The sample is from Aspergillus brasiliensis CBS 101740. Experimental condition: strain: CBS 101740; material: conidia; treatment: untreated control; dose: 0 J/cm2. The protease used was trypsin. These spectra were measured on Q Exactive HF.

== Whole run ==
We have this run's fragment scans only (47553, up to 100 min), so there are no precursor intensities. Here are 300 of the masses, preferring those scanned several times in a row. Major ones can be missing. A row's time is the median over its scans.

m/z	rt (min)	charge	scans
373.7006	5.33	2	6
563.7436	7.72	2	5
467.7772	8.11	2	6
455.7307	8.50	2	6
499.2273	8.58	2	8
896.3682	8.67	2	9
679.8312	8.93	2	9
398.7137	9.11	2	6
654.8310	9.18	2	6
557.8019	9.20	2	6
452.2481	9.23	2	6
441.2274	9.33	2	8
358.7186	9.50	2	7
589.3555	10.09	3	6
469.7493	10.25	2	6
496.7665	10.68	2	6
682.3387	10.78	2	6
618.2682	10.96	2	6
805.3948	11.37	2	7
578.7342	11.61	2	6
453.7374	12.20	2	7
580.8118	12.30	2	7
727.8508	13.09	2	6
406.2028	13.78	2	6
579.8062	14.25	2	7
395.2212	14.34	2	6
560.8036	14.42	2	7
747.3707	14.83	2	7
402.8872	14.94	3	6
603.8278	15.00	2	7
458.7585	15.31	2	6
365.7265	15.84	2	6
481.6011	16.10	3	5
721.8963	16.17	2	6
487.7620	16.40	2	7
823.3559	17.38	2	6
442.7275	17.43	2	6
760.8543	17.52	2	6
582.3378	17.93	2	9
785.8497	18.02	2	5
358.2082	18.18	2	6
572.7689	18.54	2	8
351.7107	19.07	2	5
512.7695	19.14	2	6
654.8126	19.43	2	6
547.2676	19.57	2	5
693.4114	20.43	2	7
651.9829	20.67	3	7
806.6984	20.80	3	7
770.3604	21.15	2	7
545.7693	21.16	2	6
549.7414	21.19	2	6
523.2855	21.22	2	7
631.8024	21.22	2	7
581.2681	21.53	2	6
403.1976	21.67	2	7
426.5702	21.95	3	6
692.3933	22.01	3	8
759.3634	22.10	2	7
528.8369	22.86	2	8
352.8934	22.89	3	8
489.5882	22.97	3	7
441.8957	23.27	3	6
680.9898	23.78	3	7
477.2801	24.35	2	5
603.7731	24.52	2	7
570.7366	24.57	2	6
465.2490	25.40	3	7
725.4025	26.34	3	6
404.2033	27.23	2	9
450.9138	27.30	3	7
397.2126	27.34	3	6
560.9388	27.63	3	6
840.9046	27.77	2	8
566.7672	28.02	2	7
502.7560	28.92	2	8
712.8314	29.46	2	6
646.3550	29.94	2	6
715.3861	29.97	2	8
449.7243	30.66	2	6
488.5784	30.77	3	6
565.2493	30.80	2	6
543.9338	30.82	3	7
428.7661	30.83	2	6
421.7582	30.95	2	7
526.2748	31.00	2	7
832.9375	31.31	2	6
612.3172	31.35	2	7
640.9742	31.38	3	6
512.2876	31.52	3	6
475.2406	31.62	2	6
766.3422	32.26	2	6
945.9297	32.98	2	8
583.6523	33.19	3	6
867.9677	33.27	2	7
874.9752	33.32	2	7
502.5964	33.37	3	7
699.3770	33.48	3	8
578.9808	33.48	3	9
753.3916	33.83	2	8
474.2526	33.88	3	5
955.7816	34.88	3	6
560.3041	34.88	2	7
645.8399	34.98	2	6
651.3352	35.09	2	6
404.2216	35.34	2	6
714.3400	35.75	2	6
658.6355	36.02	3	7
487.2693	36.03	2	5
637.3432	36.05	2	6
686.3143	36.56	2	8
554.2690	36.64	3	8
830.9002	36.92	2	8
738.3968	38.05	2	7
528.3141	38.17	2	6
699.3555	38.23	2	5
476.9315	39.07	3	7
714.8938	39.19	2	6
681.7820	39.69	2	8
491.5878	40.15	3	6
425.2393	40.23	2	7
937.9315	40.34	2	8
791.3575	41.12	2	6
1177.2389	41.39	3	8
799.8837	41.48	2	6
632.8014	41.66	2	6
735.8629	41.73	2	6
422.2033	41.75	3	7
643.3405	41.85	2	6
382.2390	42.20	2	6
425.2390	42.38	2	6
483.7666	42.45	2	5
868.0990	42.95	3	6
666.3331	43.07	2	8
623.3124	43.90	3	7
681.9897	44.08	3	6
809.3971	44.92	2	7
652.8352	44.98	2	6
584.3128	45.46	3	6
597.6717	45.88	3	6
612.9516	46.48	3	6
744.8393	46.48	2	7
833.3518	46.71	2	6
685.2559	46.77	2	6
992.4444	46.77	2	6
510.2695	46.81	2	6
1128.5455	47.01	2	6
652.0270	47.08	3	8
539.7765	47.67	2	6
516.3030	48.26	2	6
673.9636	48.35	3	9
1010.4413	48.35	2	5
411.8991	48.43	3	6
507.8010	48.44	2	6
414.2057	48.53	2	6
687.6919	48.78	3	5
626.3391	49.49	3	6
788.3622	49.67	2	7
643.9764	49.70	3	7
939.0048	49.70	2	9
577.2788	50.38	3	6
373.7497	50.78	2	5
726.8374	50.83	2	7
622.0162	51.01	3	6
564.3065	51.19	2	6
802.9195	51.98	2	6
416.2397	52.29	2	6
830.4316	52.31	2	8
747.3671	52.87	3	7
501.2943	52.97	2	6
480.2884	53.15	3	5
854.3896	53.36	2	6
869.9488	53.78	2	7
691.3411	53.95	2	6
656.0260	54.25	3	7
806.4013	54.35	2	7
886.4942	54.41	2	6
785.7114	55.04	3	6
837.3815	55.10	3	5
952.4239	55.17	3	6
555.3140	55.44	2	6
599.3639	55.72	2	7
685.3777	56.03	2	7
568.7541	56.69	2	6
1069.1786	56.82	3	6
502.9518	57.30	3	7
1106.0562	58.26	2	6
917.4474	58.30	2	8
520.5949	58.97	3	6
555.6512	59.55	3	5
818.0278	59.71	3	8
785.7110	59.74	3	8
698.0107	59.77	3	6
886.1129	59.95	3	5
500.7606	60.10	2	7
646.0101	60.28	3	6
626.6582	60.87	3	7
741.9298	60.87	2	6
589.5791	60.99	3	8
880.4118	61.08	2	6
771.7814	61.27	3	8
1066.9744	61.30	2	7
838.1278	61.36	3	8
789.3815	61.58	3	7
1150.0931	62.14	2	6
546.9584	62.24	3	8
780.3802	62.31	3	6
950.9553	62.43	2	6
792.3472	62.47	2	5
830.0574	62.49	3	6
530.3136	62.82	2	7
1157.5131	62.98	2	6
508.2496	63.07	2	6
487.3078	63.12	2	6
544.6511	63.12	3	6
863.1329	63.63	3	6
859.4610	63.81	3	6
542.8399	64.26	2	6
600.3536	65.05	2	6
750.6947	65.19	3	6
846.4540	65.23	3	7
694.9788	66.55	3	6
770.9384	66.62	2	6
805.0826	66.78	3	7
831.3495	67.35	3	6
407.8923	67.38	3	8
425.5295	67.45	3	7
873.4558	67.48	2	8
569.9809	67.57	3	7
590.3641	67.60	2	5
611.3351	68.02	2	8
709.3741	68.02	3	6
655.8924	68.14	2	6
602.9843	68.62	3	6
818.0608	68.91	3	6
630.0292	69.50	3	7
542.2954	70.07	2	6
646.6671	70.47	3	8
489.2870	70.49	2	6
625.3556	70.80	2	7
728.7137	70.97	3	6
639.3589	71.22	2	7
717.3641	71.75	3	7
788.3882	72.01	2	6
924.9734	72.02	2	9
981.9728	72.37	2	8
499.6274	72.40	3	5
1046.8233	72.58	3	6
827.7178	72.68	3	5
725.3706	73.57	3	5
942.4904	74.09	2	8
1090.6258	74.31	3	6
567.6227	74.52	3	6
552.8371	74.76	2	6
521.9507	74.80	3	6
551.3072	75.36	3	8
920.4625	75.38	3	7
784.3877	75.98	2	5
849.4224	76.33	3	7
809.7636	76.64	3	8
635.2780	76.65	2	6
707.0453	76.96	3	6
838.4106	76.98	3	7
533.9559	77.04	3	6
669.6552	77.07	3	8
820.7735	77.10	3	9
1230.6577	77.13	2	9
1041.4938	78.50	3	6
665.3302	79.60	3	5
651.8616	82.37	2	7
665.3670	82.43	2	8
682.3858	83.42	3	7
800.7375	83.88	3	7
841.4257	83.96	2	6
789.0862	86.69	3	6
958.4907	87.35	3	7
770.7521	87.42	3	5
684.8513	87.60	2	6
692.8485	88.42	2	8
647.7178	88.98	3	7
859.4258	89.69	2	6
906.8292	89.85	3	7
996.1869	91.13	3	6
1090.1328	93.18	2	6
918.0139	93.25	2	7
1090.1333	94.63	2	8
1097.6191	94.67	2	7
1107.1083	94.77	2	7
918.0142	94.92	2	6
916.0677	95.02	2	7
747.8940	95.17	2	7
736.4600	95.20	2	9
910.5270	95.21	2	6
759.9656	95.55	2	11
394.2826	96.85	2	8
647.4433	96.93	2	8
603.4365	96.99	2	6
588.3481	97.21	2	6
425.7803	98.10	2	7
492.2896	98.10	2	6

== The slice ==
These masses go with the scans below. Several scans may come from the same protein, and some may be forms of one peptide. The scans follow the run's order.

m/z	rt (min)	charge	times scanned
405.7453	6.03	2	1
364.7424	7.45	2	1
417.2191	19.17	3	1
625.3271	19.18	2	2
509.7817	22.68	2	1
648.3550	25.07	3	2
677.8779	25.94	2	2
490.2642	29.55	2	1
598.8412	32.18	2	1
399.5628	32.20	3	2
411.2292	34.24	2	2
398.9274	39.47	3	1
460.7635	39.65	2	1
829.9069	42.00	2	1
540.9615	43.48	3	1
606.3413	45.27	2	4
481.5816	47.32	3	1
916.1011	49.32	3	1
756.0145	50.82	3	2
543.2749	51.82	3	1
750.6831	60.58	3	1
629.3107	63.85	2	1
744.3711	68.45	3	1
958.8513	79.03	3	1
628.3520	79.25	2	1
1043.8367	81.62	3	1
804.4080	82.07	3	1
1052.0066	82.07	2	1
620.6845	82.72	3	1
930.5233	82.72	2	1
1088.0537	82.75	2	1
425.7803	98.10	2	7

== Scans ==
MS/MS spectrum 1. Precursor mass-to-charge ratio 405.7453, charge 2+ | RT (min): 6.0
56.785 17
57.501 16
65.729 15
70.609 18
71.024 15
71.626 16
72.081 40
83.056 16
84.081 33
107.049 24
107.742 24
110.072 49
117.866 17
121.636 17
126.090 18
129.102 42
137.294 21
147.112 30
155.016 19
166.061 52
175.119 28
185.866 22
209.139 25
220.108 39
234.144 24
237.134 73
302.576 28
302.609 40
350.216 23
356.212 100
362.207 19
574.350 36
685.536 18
Proposed peptide: VHLVQSK
Conf.: near certain
Source protein: cAMP-dependent protein kinase (ASPBRDRAFT_405588, A0A1L9UXK0)
Fragment assignments: 147.112 [y1 +K], 234.144 [y2 +S], 362.207 [y3 +Q], 574.350 [y5 +LV], 356.212 [y6(2+) +H], 237.134 [b2 +VH], 350.216 [b3 +L], 129.102 [y1-18], 209.139 [a2], 72.081 [Imm-V], 84.081 [Imm-K-17], 110.072 [Imm-H]

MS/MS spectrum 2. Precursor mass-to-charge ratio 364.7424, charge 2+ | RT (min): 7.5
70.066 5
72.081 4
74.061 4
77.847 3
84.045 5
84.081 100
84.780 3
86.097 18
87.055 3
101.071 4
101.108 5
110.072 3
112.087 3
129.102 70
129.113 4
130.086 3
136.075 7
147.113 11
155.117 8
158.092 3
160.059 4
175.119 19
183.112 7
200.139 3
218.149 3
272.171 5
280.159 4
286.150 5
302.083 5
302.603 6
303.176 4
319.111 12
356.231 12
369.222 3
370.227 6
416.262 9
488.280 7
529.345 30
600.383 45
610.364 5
Proposed peptide: KALLAGR
Conf.: toss-up
Lower-ranked matches: KALIAGR, toss-up
Leucine and isoleucine cannot be told apart here.
Source protein: GPI ethanolamine phosphate transferase 1 (ASPBRDRAFT_70423, A0A1L9UYT1)
Fragment assignments for the first candidate: 175.119 [y1 +R], 303.176 [y3 +AG], 416.262 [y4 +L], 529.345 [y5 +L], 600.383 [y6 +A], 200.139 [b2 +KA], 158.092 [y1-17], 286.150 [y3-17], 183.112 [b2-17], 101.108 [a1], 356.231 [parent-17(2+)], 84.081 [Imm-K-17], 86.097 [Imm-L/I], 112.087 [Imm-R-17], 129.113 [Imm-R]

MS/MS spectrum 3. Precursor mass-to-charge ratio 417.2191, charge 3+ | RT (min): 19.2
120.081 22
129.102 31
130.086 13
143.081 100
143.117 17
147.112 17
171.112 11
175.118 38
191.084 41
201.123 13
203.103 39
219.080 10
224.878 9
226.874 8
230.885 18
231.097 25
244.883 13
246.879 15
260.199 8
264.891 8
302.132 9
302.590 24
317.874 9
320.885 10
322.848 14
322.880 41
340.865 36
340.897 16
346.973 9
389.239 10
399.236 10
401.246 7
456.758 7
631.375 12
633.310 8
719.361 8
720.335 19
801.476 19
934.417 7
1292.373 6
Proposed peptide: SMTEAVNKIEK
Conf.: near certain
Source protein: Fatty acid synthase subunit beta (ASPBRDRAFT_194025, A0A1L9UV02)
Fragment assignments: 147.112 [y1 +K], 389.239 [y3 +IE], 631.375 [y5 +NK], 801.476 [y7 +AV], 401.246 [y7(2+)], 219.080 [b2 +SM], 129.102 [y1-18], 130.086 [y1-17], 456.758 [y8-18(2+)], 191.084 [a2]

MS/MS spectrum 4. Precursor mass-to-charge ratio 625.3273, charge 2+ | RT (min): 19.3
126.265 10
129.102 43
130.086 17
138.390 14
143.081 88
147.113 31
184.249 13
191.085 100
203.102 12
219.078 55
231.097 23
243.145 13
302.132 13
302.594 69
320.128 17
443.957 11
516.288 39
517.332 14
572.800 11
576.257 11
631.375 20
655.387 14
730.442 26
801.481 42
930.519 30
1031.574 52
The same neutral mass as scan 3, at another charge and at about the same time. Recurring here: scan 3's b2, y1, y5 and y7.
Proposed peptide: SMTEAVNKIEK
Conf.: near certain
Source protein: Fatty acid synthase subunit beta (ASPBRDRAFT_194025, A0A1L9UV02)
Fragment assignments: 147.113 [y1 +K], 517.332 [y4 +KIE], 631.375 [y5 +N], 730.442 [y6 +V], 801.481 [y7 +A], 930.519 [y8 +E], 1031.574 [y9 +T], 516.288 [y9(2+)], 219.078 [b2 +SM], 320.128 [b3 +T], 129.102 [y1-18], 130.086 [y1-17], 572.800 [y10-18(2+)], 191.085 [a2], 203.102 [int. TE-28], 231.097 [int. TE], 243.145 [int. NK], 302.132 [int. TEA]

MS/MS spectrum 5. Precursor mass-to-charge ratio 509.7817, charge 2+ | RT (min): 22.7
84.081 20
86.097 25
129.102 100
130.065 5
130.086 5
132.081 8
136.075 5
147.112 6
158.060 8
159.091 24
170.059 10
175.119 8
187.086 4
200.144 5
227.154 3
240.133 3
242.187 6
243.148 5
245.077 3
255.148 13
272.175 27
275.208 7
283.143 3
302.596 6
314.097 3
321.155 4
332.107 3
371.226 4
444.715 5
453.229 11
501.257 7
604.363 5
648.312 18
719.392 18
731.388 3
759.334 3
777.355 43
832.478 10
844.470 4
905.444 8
Proposed peptide: WIDESLKK
Conf.: near certain
Source protein: Fatty acid synthase subunit beta (ASPBRDRAFT_194025, A0A1L9UV02)
Fragment assignments: 147.112 [y1 +K], 275.208 [y2 +K], 604.363 [y5 +ESL], 719.392 [y6 +D], 832.478 [y7 +I], 129.102 [y1-18], 130.086 [y1-17], 272.175 [a2], 314.097 [int. DES-18], 332.107 [int. DES], 84.081 [Imm-K-17], 86.097 [Imm-L/I], 159.091 [Imm-W]

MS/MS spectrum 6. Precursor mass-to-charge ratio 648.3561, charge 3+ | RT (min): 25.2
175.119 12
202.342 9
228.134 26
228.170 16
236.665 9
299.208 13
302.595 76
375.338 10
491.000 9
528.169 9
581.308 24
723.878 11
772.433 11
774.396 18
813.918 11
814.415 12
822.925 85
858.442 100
Proposed peptide: VKAPTGLDQNRVPYTQR
Conf.: very likely
Source protein: Fatty acid synthase subunit beta (ASPBRDRAFT_194025, A0A1L9UV02)
Fragment assignments: 175.119 [y1 +R], 581.308 [y9(2+)], 723.878 [y12(2+) +GLD], 774.396 [y13(2+) +T], 822.925 [y14(2+) +P], 858.442 [y15(2+) +A], 228.170 [b2 +VK], 299.208 [b3 +A], 813.918 [y14-18(2+)], 814.415 [y14-17(2+)]

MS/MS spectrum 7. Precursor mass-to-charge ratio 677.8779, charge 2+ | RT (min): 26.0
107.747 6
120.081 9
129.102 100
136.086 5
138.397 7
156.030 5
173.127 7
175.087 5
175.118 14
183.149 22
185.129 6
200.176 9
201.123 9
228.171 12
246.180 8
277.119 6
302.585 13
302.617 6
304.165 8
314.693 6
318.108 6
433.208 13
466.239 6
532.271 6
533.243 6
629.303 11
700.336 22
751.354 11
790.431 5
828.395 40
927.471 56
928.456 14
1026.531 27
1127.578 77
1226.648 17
Proposed peptide: KVTVVQAYYAGR
Conf.: near certain
Source protein: Fatty acid synthase subunit beta (ASPBRDRAFT_194025, A0A1L9UV02)
Fragment assignments: 175.118 [y1 +R], 466.239 [y4 +YAG], 629.303 [y5 +Y], 700.336 [y6 +A], 828.395 [y7 +Q], 927.471 [y8 +V], 1026.531 [y9 +V], 1127.578 [y10 +T], 1226.648 [y11 +V], 228.171 [b2 +KV], 200.176 [a2], 173.127 [int. VT-28], 201.123 [int. VT]

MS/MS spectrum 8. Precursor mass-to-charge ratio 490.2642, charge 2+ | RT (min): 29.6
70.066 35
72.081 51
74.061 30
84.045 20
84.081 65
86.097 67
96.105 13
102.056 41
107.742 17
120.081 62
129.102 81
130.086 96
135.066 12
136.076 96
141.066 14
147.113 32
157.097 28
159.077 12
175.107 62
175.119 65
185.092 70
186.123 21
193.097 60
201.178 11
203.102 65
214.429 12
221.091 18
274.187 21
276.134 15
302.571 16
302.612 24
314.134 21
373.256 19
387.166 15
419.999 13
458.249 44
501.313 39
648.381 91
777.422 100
Proposed peptide: TTEFQVVR
Conf.: near certain
Source protein: Phenylalanine--tRNA ligase beta subunit (ASPBRDRAFT_44677, A0A1L9UFR1)
Fragment assignments: 175.119 [y1 +R], 274.187 [y2 +V], 373.256 [y3 +V], 501.313 [y4 +Q], 648.381 [y5 +F], 777.422 [y6 +E], 203.102 [b2 +TT], 185.092 [b2-18], 314.134 [b3-18], 74.061 [a1], 175.107 [a2], 276.134 [int. FQ], 72.081 [Imm-V], 84.045 [Imm-E-18], 102.056 [Imm-E], 120.081 [Imm-F]

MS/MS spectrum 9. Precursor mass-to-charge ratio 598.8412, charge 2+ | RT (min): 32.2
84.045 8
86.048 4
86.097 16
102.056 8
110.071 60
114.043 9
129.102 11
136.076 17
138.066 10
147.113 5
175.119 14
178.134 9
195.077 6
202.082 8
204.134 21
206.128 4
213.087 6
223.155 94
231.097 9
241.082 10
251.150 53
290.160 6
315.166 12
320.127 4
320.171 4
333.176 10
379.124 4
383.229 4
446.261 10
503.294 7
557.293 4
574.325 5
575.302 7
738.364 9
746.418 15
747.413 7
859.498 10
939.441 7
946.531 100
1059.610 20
Proposed peptide: HISISLVNSAR
Conf.: near certain
Source protein: Fatty acid synthase subunit beta (ASPBRDRAFT_194025, A0A1L9UV02)
Fragment assignments: 175.119 [y1 +R], 746.418 [y7], 859.498 [y8 +I], 946.531 [y9 +S], 1059.610 [y10 +I], 251.150 [b2 +HI], 320.171 [b3-18], 223.155 [a2], 202.082 [int. NS], 86.097 [Imm-L/I], 110.071 [Imm-H]

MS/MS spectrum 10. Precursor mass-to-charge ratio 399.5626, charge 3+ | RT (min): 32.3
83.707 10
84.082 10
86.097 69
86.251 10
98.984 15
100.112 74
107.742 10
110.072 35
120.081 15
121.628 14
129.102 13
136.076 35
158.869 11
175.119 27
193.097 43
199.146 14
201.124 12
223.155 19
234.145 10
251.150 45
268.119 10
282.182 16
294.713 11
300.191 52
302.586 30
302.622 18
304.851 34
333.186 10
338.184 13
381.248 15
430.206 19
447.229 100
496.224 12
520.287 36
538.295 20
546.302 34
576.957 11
Proposed peptide: HISISLVNSAR
Conf.: near certain
Source protein: Fatty acid synthase subunit beta (ASPBRDRAFT_194025, A0A1L9UV02)
Fragment assignments: 175.119 [y1 +R], 333.186 [y3 +SA], 447.229 [y4 +N], 546.302 [y5 +V], 251.150 [b2 +HI], 338.184 [b3 +S], 538.295 [b5 +IS], 430.206 [y4-17], 520.287 [b5-18], 223.155 [a2], 201.124 [int. IS], 282.182 [int. SLV-18], 300.191 [int. SLV], 86.097 [Imm-L/I], 110.072 [Imm-H]

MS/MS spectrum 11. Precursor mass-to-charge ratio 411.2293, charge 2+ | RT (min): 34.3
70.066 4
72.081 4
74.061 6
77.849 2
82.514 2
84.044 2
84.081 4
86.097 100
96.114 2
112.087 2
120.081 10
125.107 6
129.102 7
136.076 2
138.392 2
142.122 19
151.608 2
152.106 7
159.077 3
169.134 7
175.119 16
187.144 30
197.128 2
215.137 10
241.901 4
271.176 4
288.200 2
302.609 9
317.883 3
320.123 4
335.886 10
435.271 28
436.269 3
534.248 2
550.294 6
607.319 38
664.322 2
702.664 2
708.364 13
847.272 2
Proposed peptide: LTGDFIR
Conf.: near certain
Source protein: Fatty acid synthase subunit beta (ASPBRDRAFT_194025, A0A1L9UV02)
Fragment assignments: 175.119 [y1 +R], 288.200 [y2 +I], 435.271 [y3 +F], 550.294 [y4 +D], 607.319 [y5 +G], 708.364 [y6 +T], 215.137 [b2 +LT], 534.248 [b5 +GDF], 271.176 [y2-17], 197.128 [b2-18], 187.144 [a2], 159.077 [int. TG], 320.123 [int. GDF], 74.061 [Imm-T], 86.097 [Imm-L/I], 112.087 [Imm-R-17], 120.081 [Imm-F]

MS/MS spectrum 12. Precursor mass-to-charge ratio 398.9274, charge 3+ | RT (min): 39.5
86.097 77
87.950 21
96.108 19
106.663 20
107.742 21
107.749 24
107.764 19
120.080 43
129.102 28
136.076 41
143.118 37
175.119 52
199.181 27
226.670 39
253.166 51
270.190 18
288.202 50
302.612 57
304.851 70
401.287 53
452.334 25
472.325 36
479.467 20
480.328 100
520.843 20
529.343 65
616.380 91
Proposed peptide: IRPLVSGAILR
Conf.: near certain
Source protein: Phenylalanine--tRNA ligase beta subunit (ASPBRDRAFT_44677, A0A1L9UFR1)
Fragment assignments: 175.119 [y1 +R], 288.202 [y2 +L], 401.287 [y3 +I], 472.325 [y4 +A], 529.343 [y5 +G], 616.380 [y6 +S], 270.190 [b2 +IR], 480.328 [b4 +PL], 253.166 [b2-17], 452.334 [a4], 86.097 [Imm-L/I]

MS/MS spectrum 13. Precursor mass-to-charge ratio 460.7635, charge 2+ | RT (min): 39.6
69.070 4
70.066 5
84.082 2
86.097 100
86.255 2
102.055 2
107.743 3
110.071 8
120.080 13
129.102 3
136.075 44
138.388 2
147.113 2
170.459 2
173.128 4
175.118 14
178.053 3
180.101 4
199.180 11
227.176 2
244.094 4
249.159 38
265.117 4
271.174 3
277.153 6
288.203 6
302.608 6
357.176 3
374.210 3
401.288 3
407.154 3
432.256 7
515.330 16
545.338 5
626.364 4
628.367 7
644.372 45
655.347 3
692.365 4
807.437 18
Proposed peptide: IYENILR
Conf.: near certain
Source protein: cAMP-dependent protein kinase (ASPBRDRAFT_405588, A0A1L9UXK0)
Fragment assignments: 175.118 [y1 +R], 288.203 [y2 +L], 401.288 [y3 +I], 515.330 [y4 +N], 644.372 [y5 +E], 807.437 [y6 +Y], 277.153 [b2 +IY], 271.174 [y2-17], 626.364 [y5-18], 249.159 [a2], 199.180 [int. IL-28], 227.176 [int. IL], 244.094 [int. EN], 357.176 [int. ENI], 407.154 [int. YEN], 86.097 [Imm-L/I], 102.055 [Imm-E], 136.075 [Imm-Y]

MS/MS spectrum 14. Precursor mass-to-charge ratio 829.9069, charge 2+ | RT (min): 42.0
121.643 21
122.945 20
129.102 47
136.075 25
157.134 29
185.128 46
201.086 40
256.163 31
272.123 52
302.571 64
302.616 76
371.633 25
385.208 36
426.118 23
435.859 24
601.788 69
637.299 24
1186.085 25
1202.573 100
Proposed peptide: AIAEAPGLDDKDWEK via the M+1 peak
Conf.: very likely
Source protein: Fatty acid synthase subunit beta (ASPBRDRAFT_194025, A0A1L9UV02)
Fragment assignments: 1202.573 [y10], 601.788 [y10(2+)], 637.299 [y11(2+) +A], 185.128 [b2 +AI], 256.163 [b3 +A], 385.208 [b4 +E], 129.102 [y1-18], 157.134 [a2], 201.086 [int. AE], 272.123 [int. AEA]

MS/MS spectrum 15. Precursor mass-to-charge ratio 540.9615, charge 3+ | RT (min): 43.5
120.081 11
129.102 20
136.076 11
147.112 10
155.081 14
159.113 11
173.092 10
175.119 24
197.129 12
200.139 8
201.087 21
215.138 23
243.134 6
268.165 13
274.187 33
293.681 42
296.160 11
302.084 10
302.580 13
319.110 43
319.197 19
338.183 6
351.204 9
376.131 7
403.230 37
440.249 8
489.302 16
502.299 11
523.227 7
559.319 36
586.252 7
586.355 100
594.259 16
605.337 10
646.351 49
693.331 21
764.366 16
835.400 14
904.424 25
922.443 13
Proposed peptide: GNDVHAVAASLPGITAK
Conf.: near certain
Source protein: Fatty acid synthase subunit beta (ASPBRDRAFT_194025, A0A1L9UV02)
Fragment assignments: 147.112 [y1 +K], 319.197 [y3 +TA], 489.302 [y5 +GI], 586.355 [y6 +P], 293.681 [y6(2+)], 523.227 [b5], 594.259 [b6 +A], 693.331 [b7 +V], 764.366 [b8 +A], 835.400 [b9 +A], 922.443 [b10 +S], 129.102 [y1-18], 200.139 [y2-18], 904.424 [b10-18], 268.165 [int. LPG], 440.249 [int. PGITA]

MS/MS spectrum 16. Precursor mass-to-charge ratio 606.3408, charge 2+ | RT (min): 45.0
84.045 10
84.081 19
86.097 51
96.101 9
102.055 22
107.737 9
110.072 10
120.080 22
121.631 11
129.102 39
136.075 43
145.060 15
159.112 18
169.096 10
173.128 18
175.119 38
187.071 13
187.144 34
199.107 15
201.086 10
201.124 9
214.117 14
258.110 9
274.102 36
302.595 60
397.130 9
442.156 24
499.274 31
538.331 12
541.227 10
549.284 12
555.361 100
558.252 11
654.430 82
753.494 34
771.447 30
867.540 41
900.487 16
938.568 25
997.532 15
Proposed peptide: SGEANVVPALVR
Conf.: near certain
Source protein: Fatty acid synthase subunit beta (ASPBRDRAFT_194025, A0A1L9UV02)
Fragment assignments: 175.119 [y1 +R], 555.361 [y5], 654.430 [y6 +V], 753.494 [y7 +V], 867.540 [y8 +N], 938.568 [y9 +A], 145.060 [b2 +SG], 274.102 [b3 +E], 558.252 [b6 +ANV], 538.331 [y5-17], 442.156 [b5-17], 541.227 [b6-17], 169.096 [int. PA], 187.071 [int. GE], 201.086 [int. EA], 214.117 [int. NV], 258.110 [int. GEA], 84.045 [Imm-E-18], 86.097 [Imm-L/I], 102.055 [Imm-E]

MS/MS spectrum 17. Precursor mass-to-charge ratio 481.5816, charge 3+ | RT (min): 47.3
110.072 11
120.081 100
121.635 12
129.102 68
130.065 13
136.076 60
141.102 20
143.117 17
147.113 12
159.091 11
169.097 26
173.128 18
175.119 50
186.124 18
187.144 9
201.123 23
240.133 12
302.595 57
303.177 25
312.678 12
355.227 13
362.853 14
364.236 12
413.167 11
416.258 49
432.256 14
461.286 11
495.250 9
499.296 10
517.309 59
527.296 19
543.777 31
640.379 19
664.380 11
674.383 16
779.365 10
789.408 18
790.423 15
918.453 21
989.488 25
Proposed peptide: GKYSLDDFTLQR
Conf.: near certain
Source protein: cAMP-dependent protein kinase (ASPBRDRAFT_405588, A0A1L9UXK0)
Fragment assignments: 175.119 [y1 +R], 303.177 [y2 +Q], 416.258 [y3 +L], 517.309 [y4 +T], 664.380 [y5 +F], 186.124 [b2 +GK], 779.365 [b7], 499.296 [y4-18], 989.488 [y8-18], 495.250 [y8-18(2+)], 169.097 [b2-17], 173.128 [int. SL-28], 201.123 [int. SL], 120.081 [Imm-F], 136.076 [Imm-Y]

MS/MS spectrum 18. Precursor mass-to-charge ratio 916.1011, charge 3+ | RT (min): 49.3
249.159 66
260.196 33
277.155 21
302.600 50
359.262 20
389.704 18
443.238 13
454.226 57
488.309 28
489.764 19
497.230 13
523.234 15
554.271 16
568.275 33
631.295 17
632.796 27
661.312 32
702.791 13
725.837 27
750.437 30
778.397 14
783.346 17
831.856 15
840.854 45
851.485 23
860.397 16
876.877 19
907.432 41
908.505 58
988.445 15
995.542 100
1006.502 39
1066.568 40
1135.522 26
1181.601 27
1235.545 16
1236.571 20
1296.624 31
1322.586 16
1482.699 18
Proposed peptide: YIGHVAHEVEEGEDDASGTYVEVLK
Conf.: near certain
Source protein: Fatty acid synthase subunit beta (ASPBRDRAFT_194025, A0A1L9UV02)
Fragment assignments: 260.196 [y2 +LK], 359.262 [y3 +V], 488.309 [y4 +E], 750.437 [y6 +YV], 851.485 [y7 +T], 908.505 [y8 +G], 995.542 [y9 +S], 1066.568 [y10 +A], 1181.601 [y11 +D], 1296.624 [y12 +D], 1482.699 [y14 +GE], 277.155 [b2 +YI], 778.397 [b7], 389.704 [b7(2+)], 907.432 [b8 +E], 454.226 [b8(2+)], 1006.502 [b9 +V], 568.275 [b10(2+) +E], 632.796 [b11(2+) +E], 661.312 [b12(2+) +G], 725.837 [b13(2+) +E], 783.346 [b14(2+) +D], 840.854 [b15(2+) +D], 489.764 [y9-17(2+)], 831.856 [b15-18(2+)], 249.159 [a2]

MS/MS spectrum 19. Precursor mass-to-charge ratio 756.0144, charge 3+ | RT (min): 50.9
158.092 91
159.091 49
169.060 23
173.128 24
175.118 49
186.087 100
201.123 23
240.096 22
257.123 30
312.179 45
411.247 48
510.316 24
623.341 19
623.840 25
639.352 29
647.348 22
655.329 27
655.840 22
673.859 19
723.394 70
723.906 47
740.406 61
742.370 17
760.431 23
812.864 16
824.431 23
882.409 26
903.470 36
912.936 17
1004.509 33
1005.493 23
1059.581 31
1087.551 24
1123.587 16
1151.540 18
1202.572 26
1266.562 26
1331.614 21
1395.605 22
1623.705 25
Proposed peptide: NAAGETVDLEDM[+15.9949]TYTEVVHR
Conf.: near certain
Source protein: Fatty acid synthase subunit beta (ASPBRDRAFT_194025, A0A1L9UV02)
Fragment assignments: 175.118 [y1 +R], 312.179 [y2 +H], 411.247 [y3 +V], 510.316 [y4 +V], 639.352 [y5 +E], 740.406 [y6 +T], 903.470 [y7 +Y], 1004.509 [y8 +T], 1151.540 [y9 +M[+15.9949]], 1266.562 [y10 +D], 1395.605 [y11 +E], 1623.705 [y13 +DL], 186.087 [b2 +NA], 257.123 [b3 +A], 1087.551 [y9-64], 1202.572 [y10-64], 1331.614 [y11-64], 169.060 [b2-17], 240.096 [b3-17], 158.092 [a2], 173.128 [int. TV-28], 201.123 [int. TV]

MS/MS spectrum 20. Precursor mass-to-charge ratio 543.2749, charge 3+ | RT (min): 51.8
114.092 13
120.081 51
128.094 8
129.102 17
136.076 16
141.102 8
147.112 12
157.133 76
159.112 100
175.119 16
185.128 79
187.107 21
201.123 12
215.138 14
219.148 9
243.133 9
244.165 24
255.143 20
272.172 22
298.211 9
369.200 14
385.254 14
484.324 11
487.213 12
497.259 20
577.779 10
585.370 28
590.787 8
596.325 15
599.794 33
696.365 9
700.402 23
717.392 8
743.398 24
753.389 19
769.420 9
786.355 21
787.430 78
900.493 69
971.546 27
Proposed peptide: HAMFLADVFVQGHR
Conf.: near certain
Source protein: Fatty acid synthase subunit beta (ASPBRDRAFT_194025, A0A1L9UV02)
Fragment assignments: 175.119 [y1 +R], 369.200 [y3 +GH], 497.259 [y4 +Q], 596.325 [y5 +V], 743.398 [y6 +F], 487.213 [b4], 786.355 [b7 +LAD], 120.081 [Imm-F]

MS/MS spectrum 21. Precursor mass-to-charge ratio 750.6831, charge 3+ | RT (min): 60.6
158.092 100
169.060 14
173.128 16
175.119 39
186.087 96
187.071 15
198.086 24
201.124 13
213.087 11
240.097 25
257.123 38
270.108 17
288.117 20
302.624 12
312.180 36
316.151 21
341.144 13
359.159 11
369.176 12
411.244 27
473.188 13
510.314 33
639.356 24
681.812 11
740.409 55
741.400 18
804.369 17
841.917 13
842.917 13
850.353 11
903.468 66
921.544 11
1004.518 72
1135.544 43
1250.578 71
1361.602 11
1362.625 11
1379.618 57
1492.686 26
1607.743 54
Compared with scan 19, this peptide measures about 15.99 Da lighter. Shared peaks include that scan's y1, y2, y3, y4, y5, y6, y7 and y8. Moved by the same mass: scan 19's y9 to 1135.544, y10 to 1250.578, y11 to 1379.618, y13 to 1607.743.
Proposed peptide: NAAGETVDLEDMTYTEVVHR
Conf.: near certain
Source protein: Fatty acid synthase subunit beta (ASPBRDRAFT_194025, A0A1L9UV02)
Fragment assignments: 175.119 [y1 +R], 312.180 [y2 +H], 411.244 [y3 +V], 510.314 [y4 +V], 639.356 [y5 +E], 740.409 [y6 +T], 903.468 [y7 +Y], 1004.518 [y8 +T], 1135.544 [y9 +M], 1250.578 [y10 +D], 1379.618 [y11 +E], 1492.686 [y12 +L], 1607.743 [y13 +D], 804.369 [y13(2+)], 186.087 [b2 +NA], 257.123 [b3 +A], 1361.602 [y11-18], 681.812 [y11-17(2+)], 169.060 [b2-17], 240.097 [b3-17], 158.092 [a2], 173.128 [int. TV-28], 187.071 [int. GE], 201.124 [int. TV], 270.108 [int. GET-18], 288.117 [int. GET], 316.151 [int. TVD], 473.188 [int. DLED]

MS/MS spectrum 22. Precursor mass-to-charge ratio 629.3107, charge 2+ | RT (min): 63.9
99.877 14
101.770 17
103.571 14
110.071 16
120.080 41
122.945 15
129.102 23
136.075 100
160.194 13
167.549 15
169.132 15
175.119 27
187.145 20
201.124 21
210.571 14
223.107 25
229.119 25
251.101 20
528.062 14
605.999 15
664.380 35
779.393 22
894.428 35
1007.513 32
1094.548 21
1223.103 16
Proposed peptide: YSLDDFTLQR
Conf.: near certain
Source protein: cAMP-dependent protein kinase (ASPBRDRAFT_405588, A0A1L9UXK0)
Fragment assignments: 175.119 [y1 +R], 664.380 [y5], 779.393 [y6 +D], 894.428 [y7 +D], 1007.513 [y8 +L], 1094.548 [y9 +S], 251.101 [b2 +YS], 223.107 [a2], 201.124 [int. SL], 229.119 [int. LD], 120.080 [Imm-F], 136.075 [Imm-Y]

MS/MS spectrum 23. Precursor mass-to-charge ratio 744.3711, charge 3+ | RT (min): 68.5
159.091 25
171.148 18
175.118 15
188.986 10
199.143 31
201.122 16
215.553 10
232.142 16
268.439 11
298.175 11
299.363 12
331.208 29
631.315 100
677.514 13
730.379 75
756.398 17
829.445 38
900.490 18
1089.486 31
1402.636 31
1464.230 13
Proposed peptide: KDSLWQSEDLEAVVGQDVGR
Conf.: very likely
Source protein: Fatty acid synthase subunit beta (ASPBRDRAFT_194025, A0A1L9UV02)
Fragment assignments: 175.118 [y1 +R], 232.142 [y2 +G], 331.208 [y3 +V], 631.315 [y6 +GQD], 730.379 [y7 +V], 829.445 [y8 +V], 900.490 [y9 +A], 1089.486 [b9], 1402.636 [b12 +LEA], 171.148 [int. VV-28], 199.143 [int. VV], 201.122 [int. SL], 159.091 [Imm-W]

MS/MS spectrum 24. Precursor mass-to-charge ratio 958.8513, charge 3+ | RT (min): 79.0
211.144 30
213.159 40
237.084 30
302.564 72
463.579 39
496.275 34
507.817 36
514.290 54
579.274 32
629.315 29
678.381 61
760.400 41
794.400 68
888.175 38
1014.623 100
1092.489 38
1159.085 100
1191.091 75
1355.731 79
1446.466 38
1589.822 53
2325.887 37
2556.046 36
Proposed peptide: IVAPIPGM[+15.9949]YVEVSFPEDPSKTTIIVR
Conf.: toss-up
Source protein: Fatty acid synthase subunit beta (ASPBRDRAFT_194025, A0A1L9UV02), if the peptide is right
Fragment assignments: 1014.623 [y9], 507.817 [y9(2+)], 1355.731 [y12 +PED], 678.381 [y12(2+)], 1589.822 [y14 +SF], 1191.091 [y21(2+)], 213.159 [b2 +IV]

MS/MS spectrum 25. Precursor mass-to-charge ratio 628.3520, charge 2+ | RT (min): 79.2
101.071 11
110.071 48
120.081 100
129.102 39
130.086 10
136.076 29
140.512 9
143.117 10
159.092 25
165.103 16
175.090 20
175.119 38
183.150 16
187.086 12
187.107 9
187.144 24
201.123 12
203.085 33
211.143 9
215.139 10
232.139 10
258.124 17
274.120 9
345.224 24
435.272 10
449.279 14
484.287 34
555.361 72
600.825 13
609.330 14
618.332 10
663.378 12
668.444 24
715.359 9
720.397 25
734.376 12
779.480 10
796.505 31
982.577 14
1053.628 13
Proposed peptide: AMAWQIPLIGR
Conf.: near certain
Source protein: Fatty acid synthase subunit beta (ASPBRDRAFT_194025, A0A1L9UV02)
Fragment assignments: 175.119 [y1 +R], 232.139 [y2 +G], 345.224 [y3 +I], 555.361 [y5 +PL], 668.444 [y6 +I], 796.505 [y7 +Q], 982.577 [y8 +W], 1053.628 [y9 +A], 203.085 [b2 +AM], 274.120 [b3 +A], 779.480 [y7-17], 175.090 [a2], 101.071 [Imm-Q], 159.092 [Imm-W]

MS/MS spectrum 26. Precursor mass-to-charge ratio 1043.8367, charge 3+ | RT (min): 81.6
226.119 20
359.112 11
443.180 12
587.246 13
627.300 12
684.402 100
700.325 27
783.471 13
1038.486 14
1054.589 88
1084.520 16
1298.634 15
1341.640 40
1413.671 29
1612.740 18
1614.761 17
Proposed peptide: DTFTASLPQPTDELAQDDEPSSVPELVAR via the M+1 peak
Conf.: toss-up
Source protein: Fatty acid synthase subunit beta (ASPBRDRAFT_194025, A0A1L9UV02), if the peptide is right
Fragment assignments: 684.402 [y6], 783.471 [y7 +V], 1054.589 [y10 +PSS], 1413.671 [y13 +DDE], 1084.520 [y20(2+)], 226.119 [int. PQ], 627.300 [int. PTDELA]

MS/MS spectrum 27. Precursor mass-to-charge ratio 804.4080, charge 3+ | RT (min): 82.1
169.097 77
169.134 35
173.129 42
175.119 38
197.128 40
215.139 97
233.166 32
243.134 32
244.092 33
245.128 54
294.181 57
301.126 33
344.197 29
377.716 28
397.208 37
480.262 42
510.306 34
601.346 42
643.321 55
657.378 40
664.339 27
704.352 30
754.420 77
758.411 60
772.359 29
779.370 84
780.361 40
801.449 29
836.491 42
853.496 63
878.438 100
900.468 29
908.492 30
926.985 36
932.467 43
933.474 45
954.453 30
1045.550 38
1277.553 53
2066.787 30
Proposed peptide: GQKPVPFVPALDENFEYWFK
Conf.: very likely
Source protein: Fatty acid synthase subunit beta (ASPBRDRAFT_194025, A0A1L9UV02)
Fragment assignments: 294.181 [y2 +FK], 480.262 [y3 +W], 643.321 [y4 +Y], 772.359 [y5 +E], 1277.553 [y9], 510.306 [b5], 754.420 [b7 +PF], 377.716 [b7(2+)], 853.496 [b8 +V], 344.197 [int. VPF], 397.208 [int. PALD]

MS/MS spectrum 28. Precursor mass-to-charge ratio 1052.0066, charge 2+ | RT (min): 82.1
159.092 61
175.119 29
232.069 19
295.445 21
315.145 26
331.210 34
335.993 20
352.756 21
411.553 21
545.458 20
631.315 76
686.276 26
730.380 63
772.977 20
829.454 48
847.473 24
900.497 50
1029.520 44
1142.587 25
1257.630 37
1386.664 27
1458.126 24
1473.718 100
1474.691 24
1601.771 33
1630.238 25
Compared with scan 23, this peptide measures about 128.09 Da lighter. The peaks in common include scan 23's y1, y3, y6, y7, y8 and y9.
Proposed peptide: DSLWQSEDLEAVVGQDVGR
Conf.: near certain
Source protein: Fatty acid synthase subunit beta (ASPBRDRAFT_194025, A0A1L9UV02)
Fragment assignments: 175.119 [y1 +R], 331.210 [y3 +VG], 631.315 [y6 +GQD], 730.380 [y7 +V], 829.454 [y8 +V], 900.497 [y9 +A], 1029.520 [y10 +E], 1257.630 [y12 +DL], 1386.664 [y13 +E], 1473.718 [y14 +S], 1601.771 [y15 +Q], 315.145 [int. WQ], 159.092 [Imm-W]

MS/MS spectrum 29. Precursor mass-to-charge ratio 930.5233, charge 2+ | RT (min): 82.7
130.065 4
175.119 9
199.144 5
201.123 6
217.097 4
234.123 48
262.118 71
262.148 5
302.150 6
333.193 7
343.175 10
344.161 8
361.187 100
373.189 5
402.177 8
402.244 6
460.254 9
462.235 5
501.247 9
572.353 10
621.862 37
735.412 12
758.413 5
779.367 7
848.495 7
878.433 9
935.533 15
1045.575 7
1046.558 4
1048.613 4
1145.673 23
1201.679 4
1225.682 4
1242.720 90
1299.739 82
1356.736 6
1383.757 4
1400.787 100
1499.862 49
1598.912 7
Proposed peptide: NFVVTGPPLSLYGLNLR
Conf.: near certain
Source protein: Fatty acid synthase subunit beta (ASPBRDRAFT_194025, A0A1L9UV02)
Fragment assignments: 175.119 [y1 +R], 402.244 [y3 +NL], 572.353 [y5 +GL], 735.412 [y6 +Y], 848.495 [y7 +L], 935.533 [y8 +S], 1048.613 [y9 +L], 1145.673 [y10 +P], 1242.720 [y11 +P], 621.862 [y11(2+)], 1299.739 [y12 +G], 1400.787 [y13 +T], 1499.862 [y14 +V], 1598.912 [y15 +V], 262.118 [b2 +NF], 361.187 [b3 +V], 460.254 [b4 +V], 1225.682 [y11-17], 1383.757 [y13-17], 343.175 [b3-18], 344.161 [b3-17], 234.123 [a2], 333.193 [a3], 199.144 [int. VV], 201.123 [int. VT]

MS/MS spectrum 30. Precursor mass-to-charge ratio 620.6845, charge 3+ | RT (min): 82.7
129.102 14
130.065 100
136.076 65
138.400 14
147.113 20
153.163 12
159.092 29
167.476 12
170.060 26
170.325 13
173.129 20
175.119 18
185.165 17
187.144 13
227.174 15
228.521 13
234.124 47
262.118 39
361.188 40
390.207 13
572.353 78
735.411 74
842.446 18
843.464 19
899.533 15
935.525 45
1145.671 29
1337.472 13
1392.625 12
The same neutral mass as scan 29, in a different charge state and at about the same time. Recurring here: scan 29's b2, b3, y1, y5, y6, y8 and y10.
Proposed peptide: NFVVTGPPLSLYGLNLR
Conf.: very likely
Source protein: Fatty acid synthase subunit beta (ASPBRDRAFT_194025, A0A1L9UV02)
Fragment assignments: 175.119 [y1 +R], 572.353 [y5], 735.411 [y6 +Y], 935.525 [y8 +SL], 1145.671 [y10 +PL], 262.118 [b2 +NF], 361.188 [b3 +V], 234.124 [a2], 136.076 [Imm-Y]

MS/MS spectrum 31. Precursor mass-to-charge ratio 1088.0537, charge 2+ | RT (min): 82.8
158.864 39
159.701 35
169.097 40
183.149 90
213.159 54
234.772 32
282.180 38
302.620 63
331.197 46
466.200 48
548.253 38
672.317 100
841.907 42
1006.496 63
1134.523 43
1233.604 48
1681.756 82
Proposed peptide: IVAPIPGMYVEVSFPEDPSK
Conf.: very likely
Source protein: Fatty acid synthase subunit beta (ASPBRDRAFT_194025, A0A1L9UV02)
Fragment assignments: 331.197 [y3 +PSK], 672.317 [y6 +PED], 1134.523 [y10], 1233.604 [y11 +V], 1681.756 [y15], 213.159 [b2 +IV], 169.097 [int. AP], 282.180 [int. API], 548.253 [int. PGMYV]

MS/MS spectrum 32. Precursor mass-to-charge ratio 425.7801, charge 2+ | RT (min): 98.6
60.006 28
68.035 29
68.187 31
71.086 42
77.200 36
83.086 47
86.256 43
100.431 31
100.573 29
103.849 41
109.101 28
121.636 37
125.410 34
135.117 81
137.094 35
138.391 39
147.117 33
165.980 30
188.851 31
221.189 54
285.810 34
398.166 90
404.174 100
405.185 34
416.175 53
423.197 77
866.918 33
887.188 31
Proposed peptide: not identified

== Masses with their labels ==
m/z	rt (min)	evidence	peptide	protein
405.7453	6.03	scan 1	VHLVQSK	cAMP-dependent protein kinase (A0A1L9UXK0)
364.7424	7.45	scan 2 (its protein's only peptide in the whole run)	KALLAGR (I or L uncertain)	GPI ethanolamine phosphate transferase 1 (A0A1L9UYT1) (rests on one peptide)
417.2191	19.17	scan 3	SMTEAVNKIEK	Fatty acid synthase subunit beta (A0A1L9UV02)
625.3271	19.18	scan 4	SMTEAVNKIEK	Fatty acid synthase subunit beta (A0A1L9UV02)
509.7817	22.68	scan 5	WIDESLKK	Fatty acid synthase subunit beta (A0A1L9UV02)
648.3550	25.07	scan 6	VKAPTGLDQNRVPYTQR	Fatty acid synthase subunit beta (A0A1L9UV02)
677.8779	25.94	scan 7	KVTVVQAYYAGR	Fatty acid synthase subunit beta (A0A1L9UV02)
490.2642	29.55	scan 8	TTEFQVVR	Phenylalanine--tRNA ligase beta subunit (A0A1L9UFR1)
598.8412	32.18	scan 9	HISISLVNSAR	Fatty acid synthase subunit beta (A0A1L9UV02)
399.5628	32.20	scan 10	HISISLVNSAR	Fatty acid synthase subunit beta (A0A1L9UV02)
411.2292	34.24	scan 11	LTGDFIR	Fatty acid synthase subunit beta (A0A1L9UV02)
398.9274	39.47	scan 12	IRPLVSGAILR	Phenylalanine--tRNA ligase beta subunit (A0A1L9UFR1)
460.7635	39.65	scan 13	IYENILR	cAMP-dependent protein kinase (A0A1L9UXK0)
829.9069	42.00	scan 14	AIAEAPGLDDKDWEK via the M+1 peak	Fatty acid synthase subunit beta (A0A1L9UV02)
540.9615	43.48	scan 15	GNDVHAVAASLPGITAK	Fatty acid synthase subunit beta (A0A1L9UV02)
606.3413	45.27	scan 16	SGEANVVPALVR	Fatty acid synthase subunit beta (A0A1L9UV02)
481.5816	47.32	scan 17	GKYSLDDFTLQR	cAMP-dependent protein kinase (A0A1L9UXK0)
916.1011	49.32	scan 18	YIGHVAHEVEEGEDDASGTYVEVLK	Fatty acid synthase subunit beta (A0A1L9UV02)
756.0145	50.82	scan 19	NAAGETVDLEDM[+15.9949]TYTEVVHR	Fatty acid synthase subunit beta (A0A1L9UV02)
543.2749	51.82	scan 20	HAMFLADVFVQGHR	Fatty acid synthase subunit beta (A0A1L9UV02)
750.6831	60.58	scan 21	NAAGETVDLEDMTYTEVVHR	Fatty acid synthase subunit beta (A0A1L9UV02)
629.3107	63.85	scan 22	YSLDDFTLQR	cAMP-dependent protein kinase (A0A1L9UXK0)
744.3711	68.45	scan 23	KDSLWQSEDLEAVVGQDVGR	Fatty acid synthase subunit beta (A0A1L9UV02)
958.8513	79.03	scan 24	IVAPIPGM[+15.9949]YVEVSFPEDPSKTTIIVR (uncertain)	Fatty acid synthase subunit beta (A0A1L9UV02), if the peptide is right
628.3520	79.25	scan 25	AMAWQIPLIGR	Fatty acid synthase subunit beta (A0A1L9UV02)
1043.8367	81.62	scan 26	DTFTASLPQPTDELAQDDEPSSVPELVAR via the M+1 peak (uncertain)	Fatty acid synthase subunit beta (A0A1L9UV02), if the peptide is right
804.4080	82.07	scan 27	GQKPVPFVPALDENFEYWFK	Fatty acid synthase subunit beta (A0A1L9UV02)
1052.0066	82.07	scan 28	DSLWQSEDLEAVVGQDVGR	Fatty acid synthase subunit beta (A0A1L9UV02)
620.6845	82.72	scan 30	NFVVTGPPLSLYGLNLR	Fatty acid synthase subunit beta (A0A1L9UV02)
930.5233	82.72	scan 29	NFVVTGPPLSLYGLNLR	Fatty acid synthase subunit beta (A0A1L9UV02)
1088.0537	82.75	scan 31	IVAPIPGMYVEVSFPEDPSK	Fatty acid synthase subunit beta (A0A1L9UV02)
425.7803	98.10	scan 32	unlabelled	-

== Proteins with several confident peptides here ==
- Scans 1, 13, 17 and 22: 4 peptides of cAMP-dependent protein kinase (ASPBRDRAFT_405588, A0A1L9UXK0). These scans cover residues 160-171, 181-187 and 371-377 of its 478 residues.
- Scans 3, 4, 5, 6, 7, 9, 10, 11, 14, 15, 16, 18, 19, 20, 21, 23, 25, 27, 28, 29, 30 and 31: 18 peptides of Fatty acid synthase subunit beta (ASPBRDRAFT_194025, A0A1L9UV02). These scans cover residues 79-103, 116-144, 377-404, 408-424, 481-492, 640-650, 669-679, 831-845, 918-937, 950-964, 1024-1063, 1172-1185 and 1194-1213 of its 2088 residues. Scans 24 and 26 may belong here too.
- Scans 8 and 12: 2 peptides of Phenylalanine--tRNA ligase beta subunit (ASPBRDRAFT_44677, A0A1L9UFR1). These scans cover residues 111-121 and 441-448 of its 600 residues.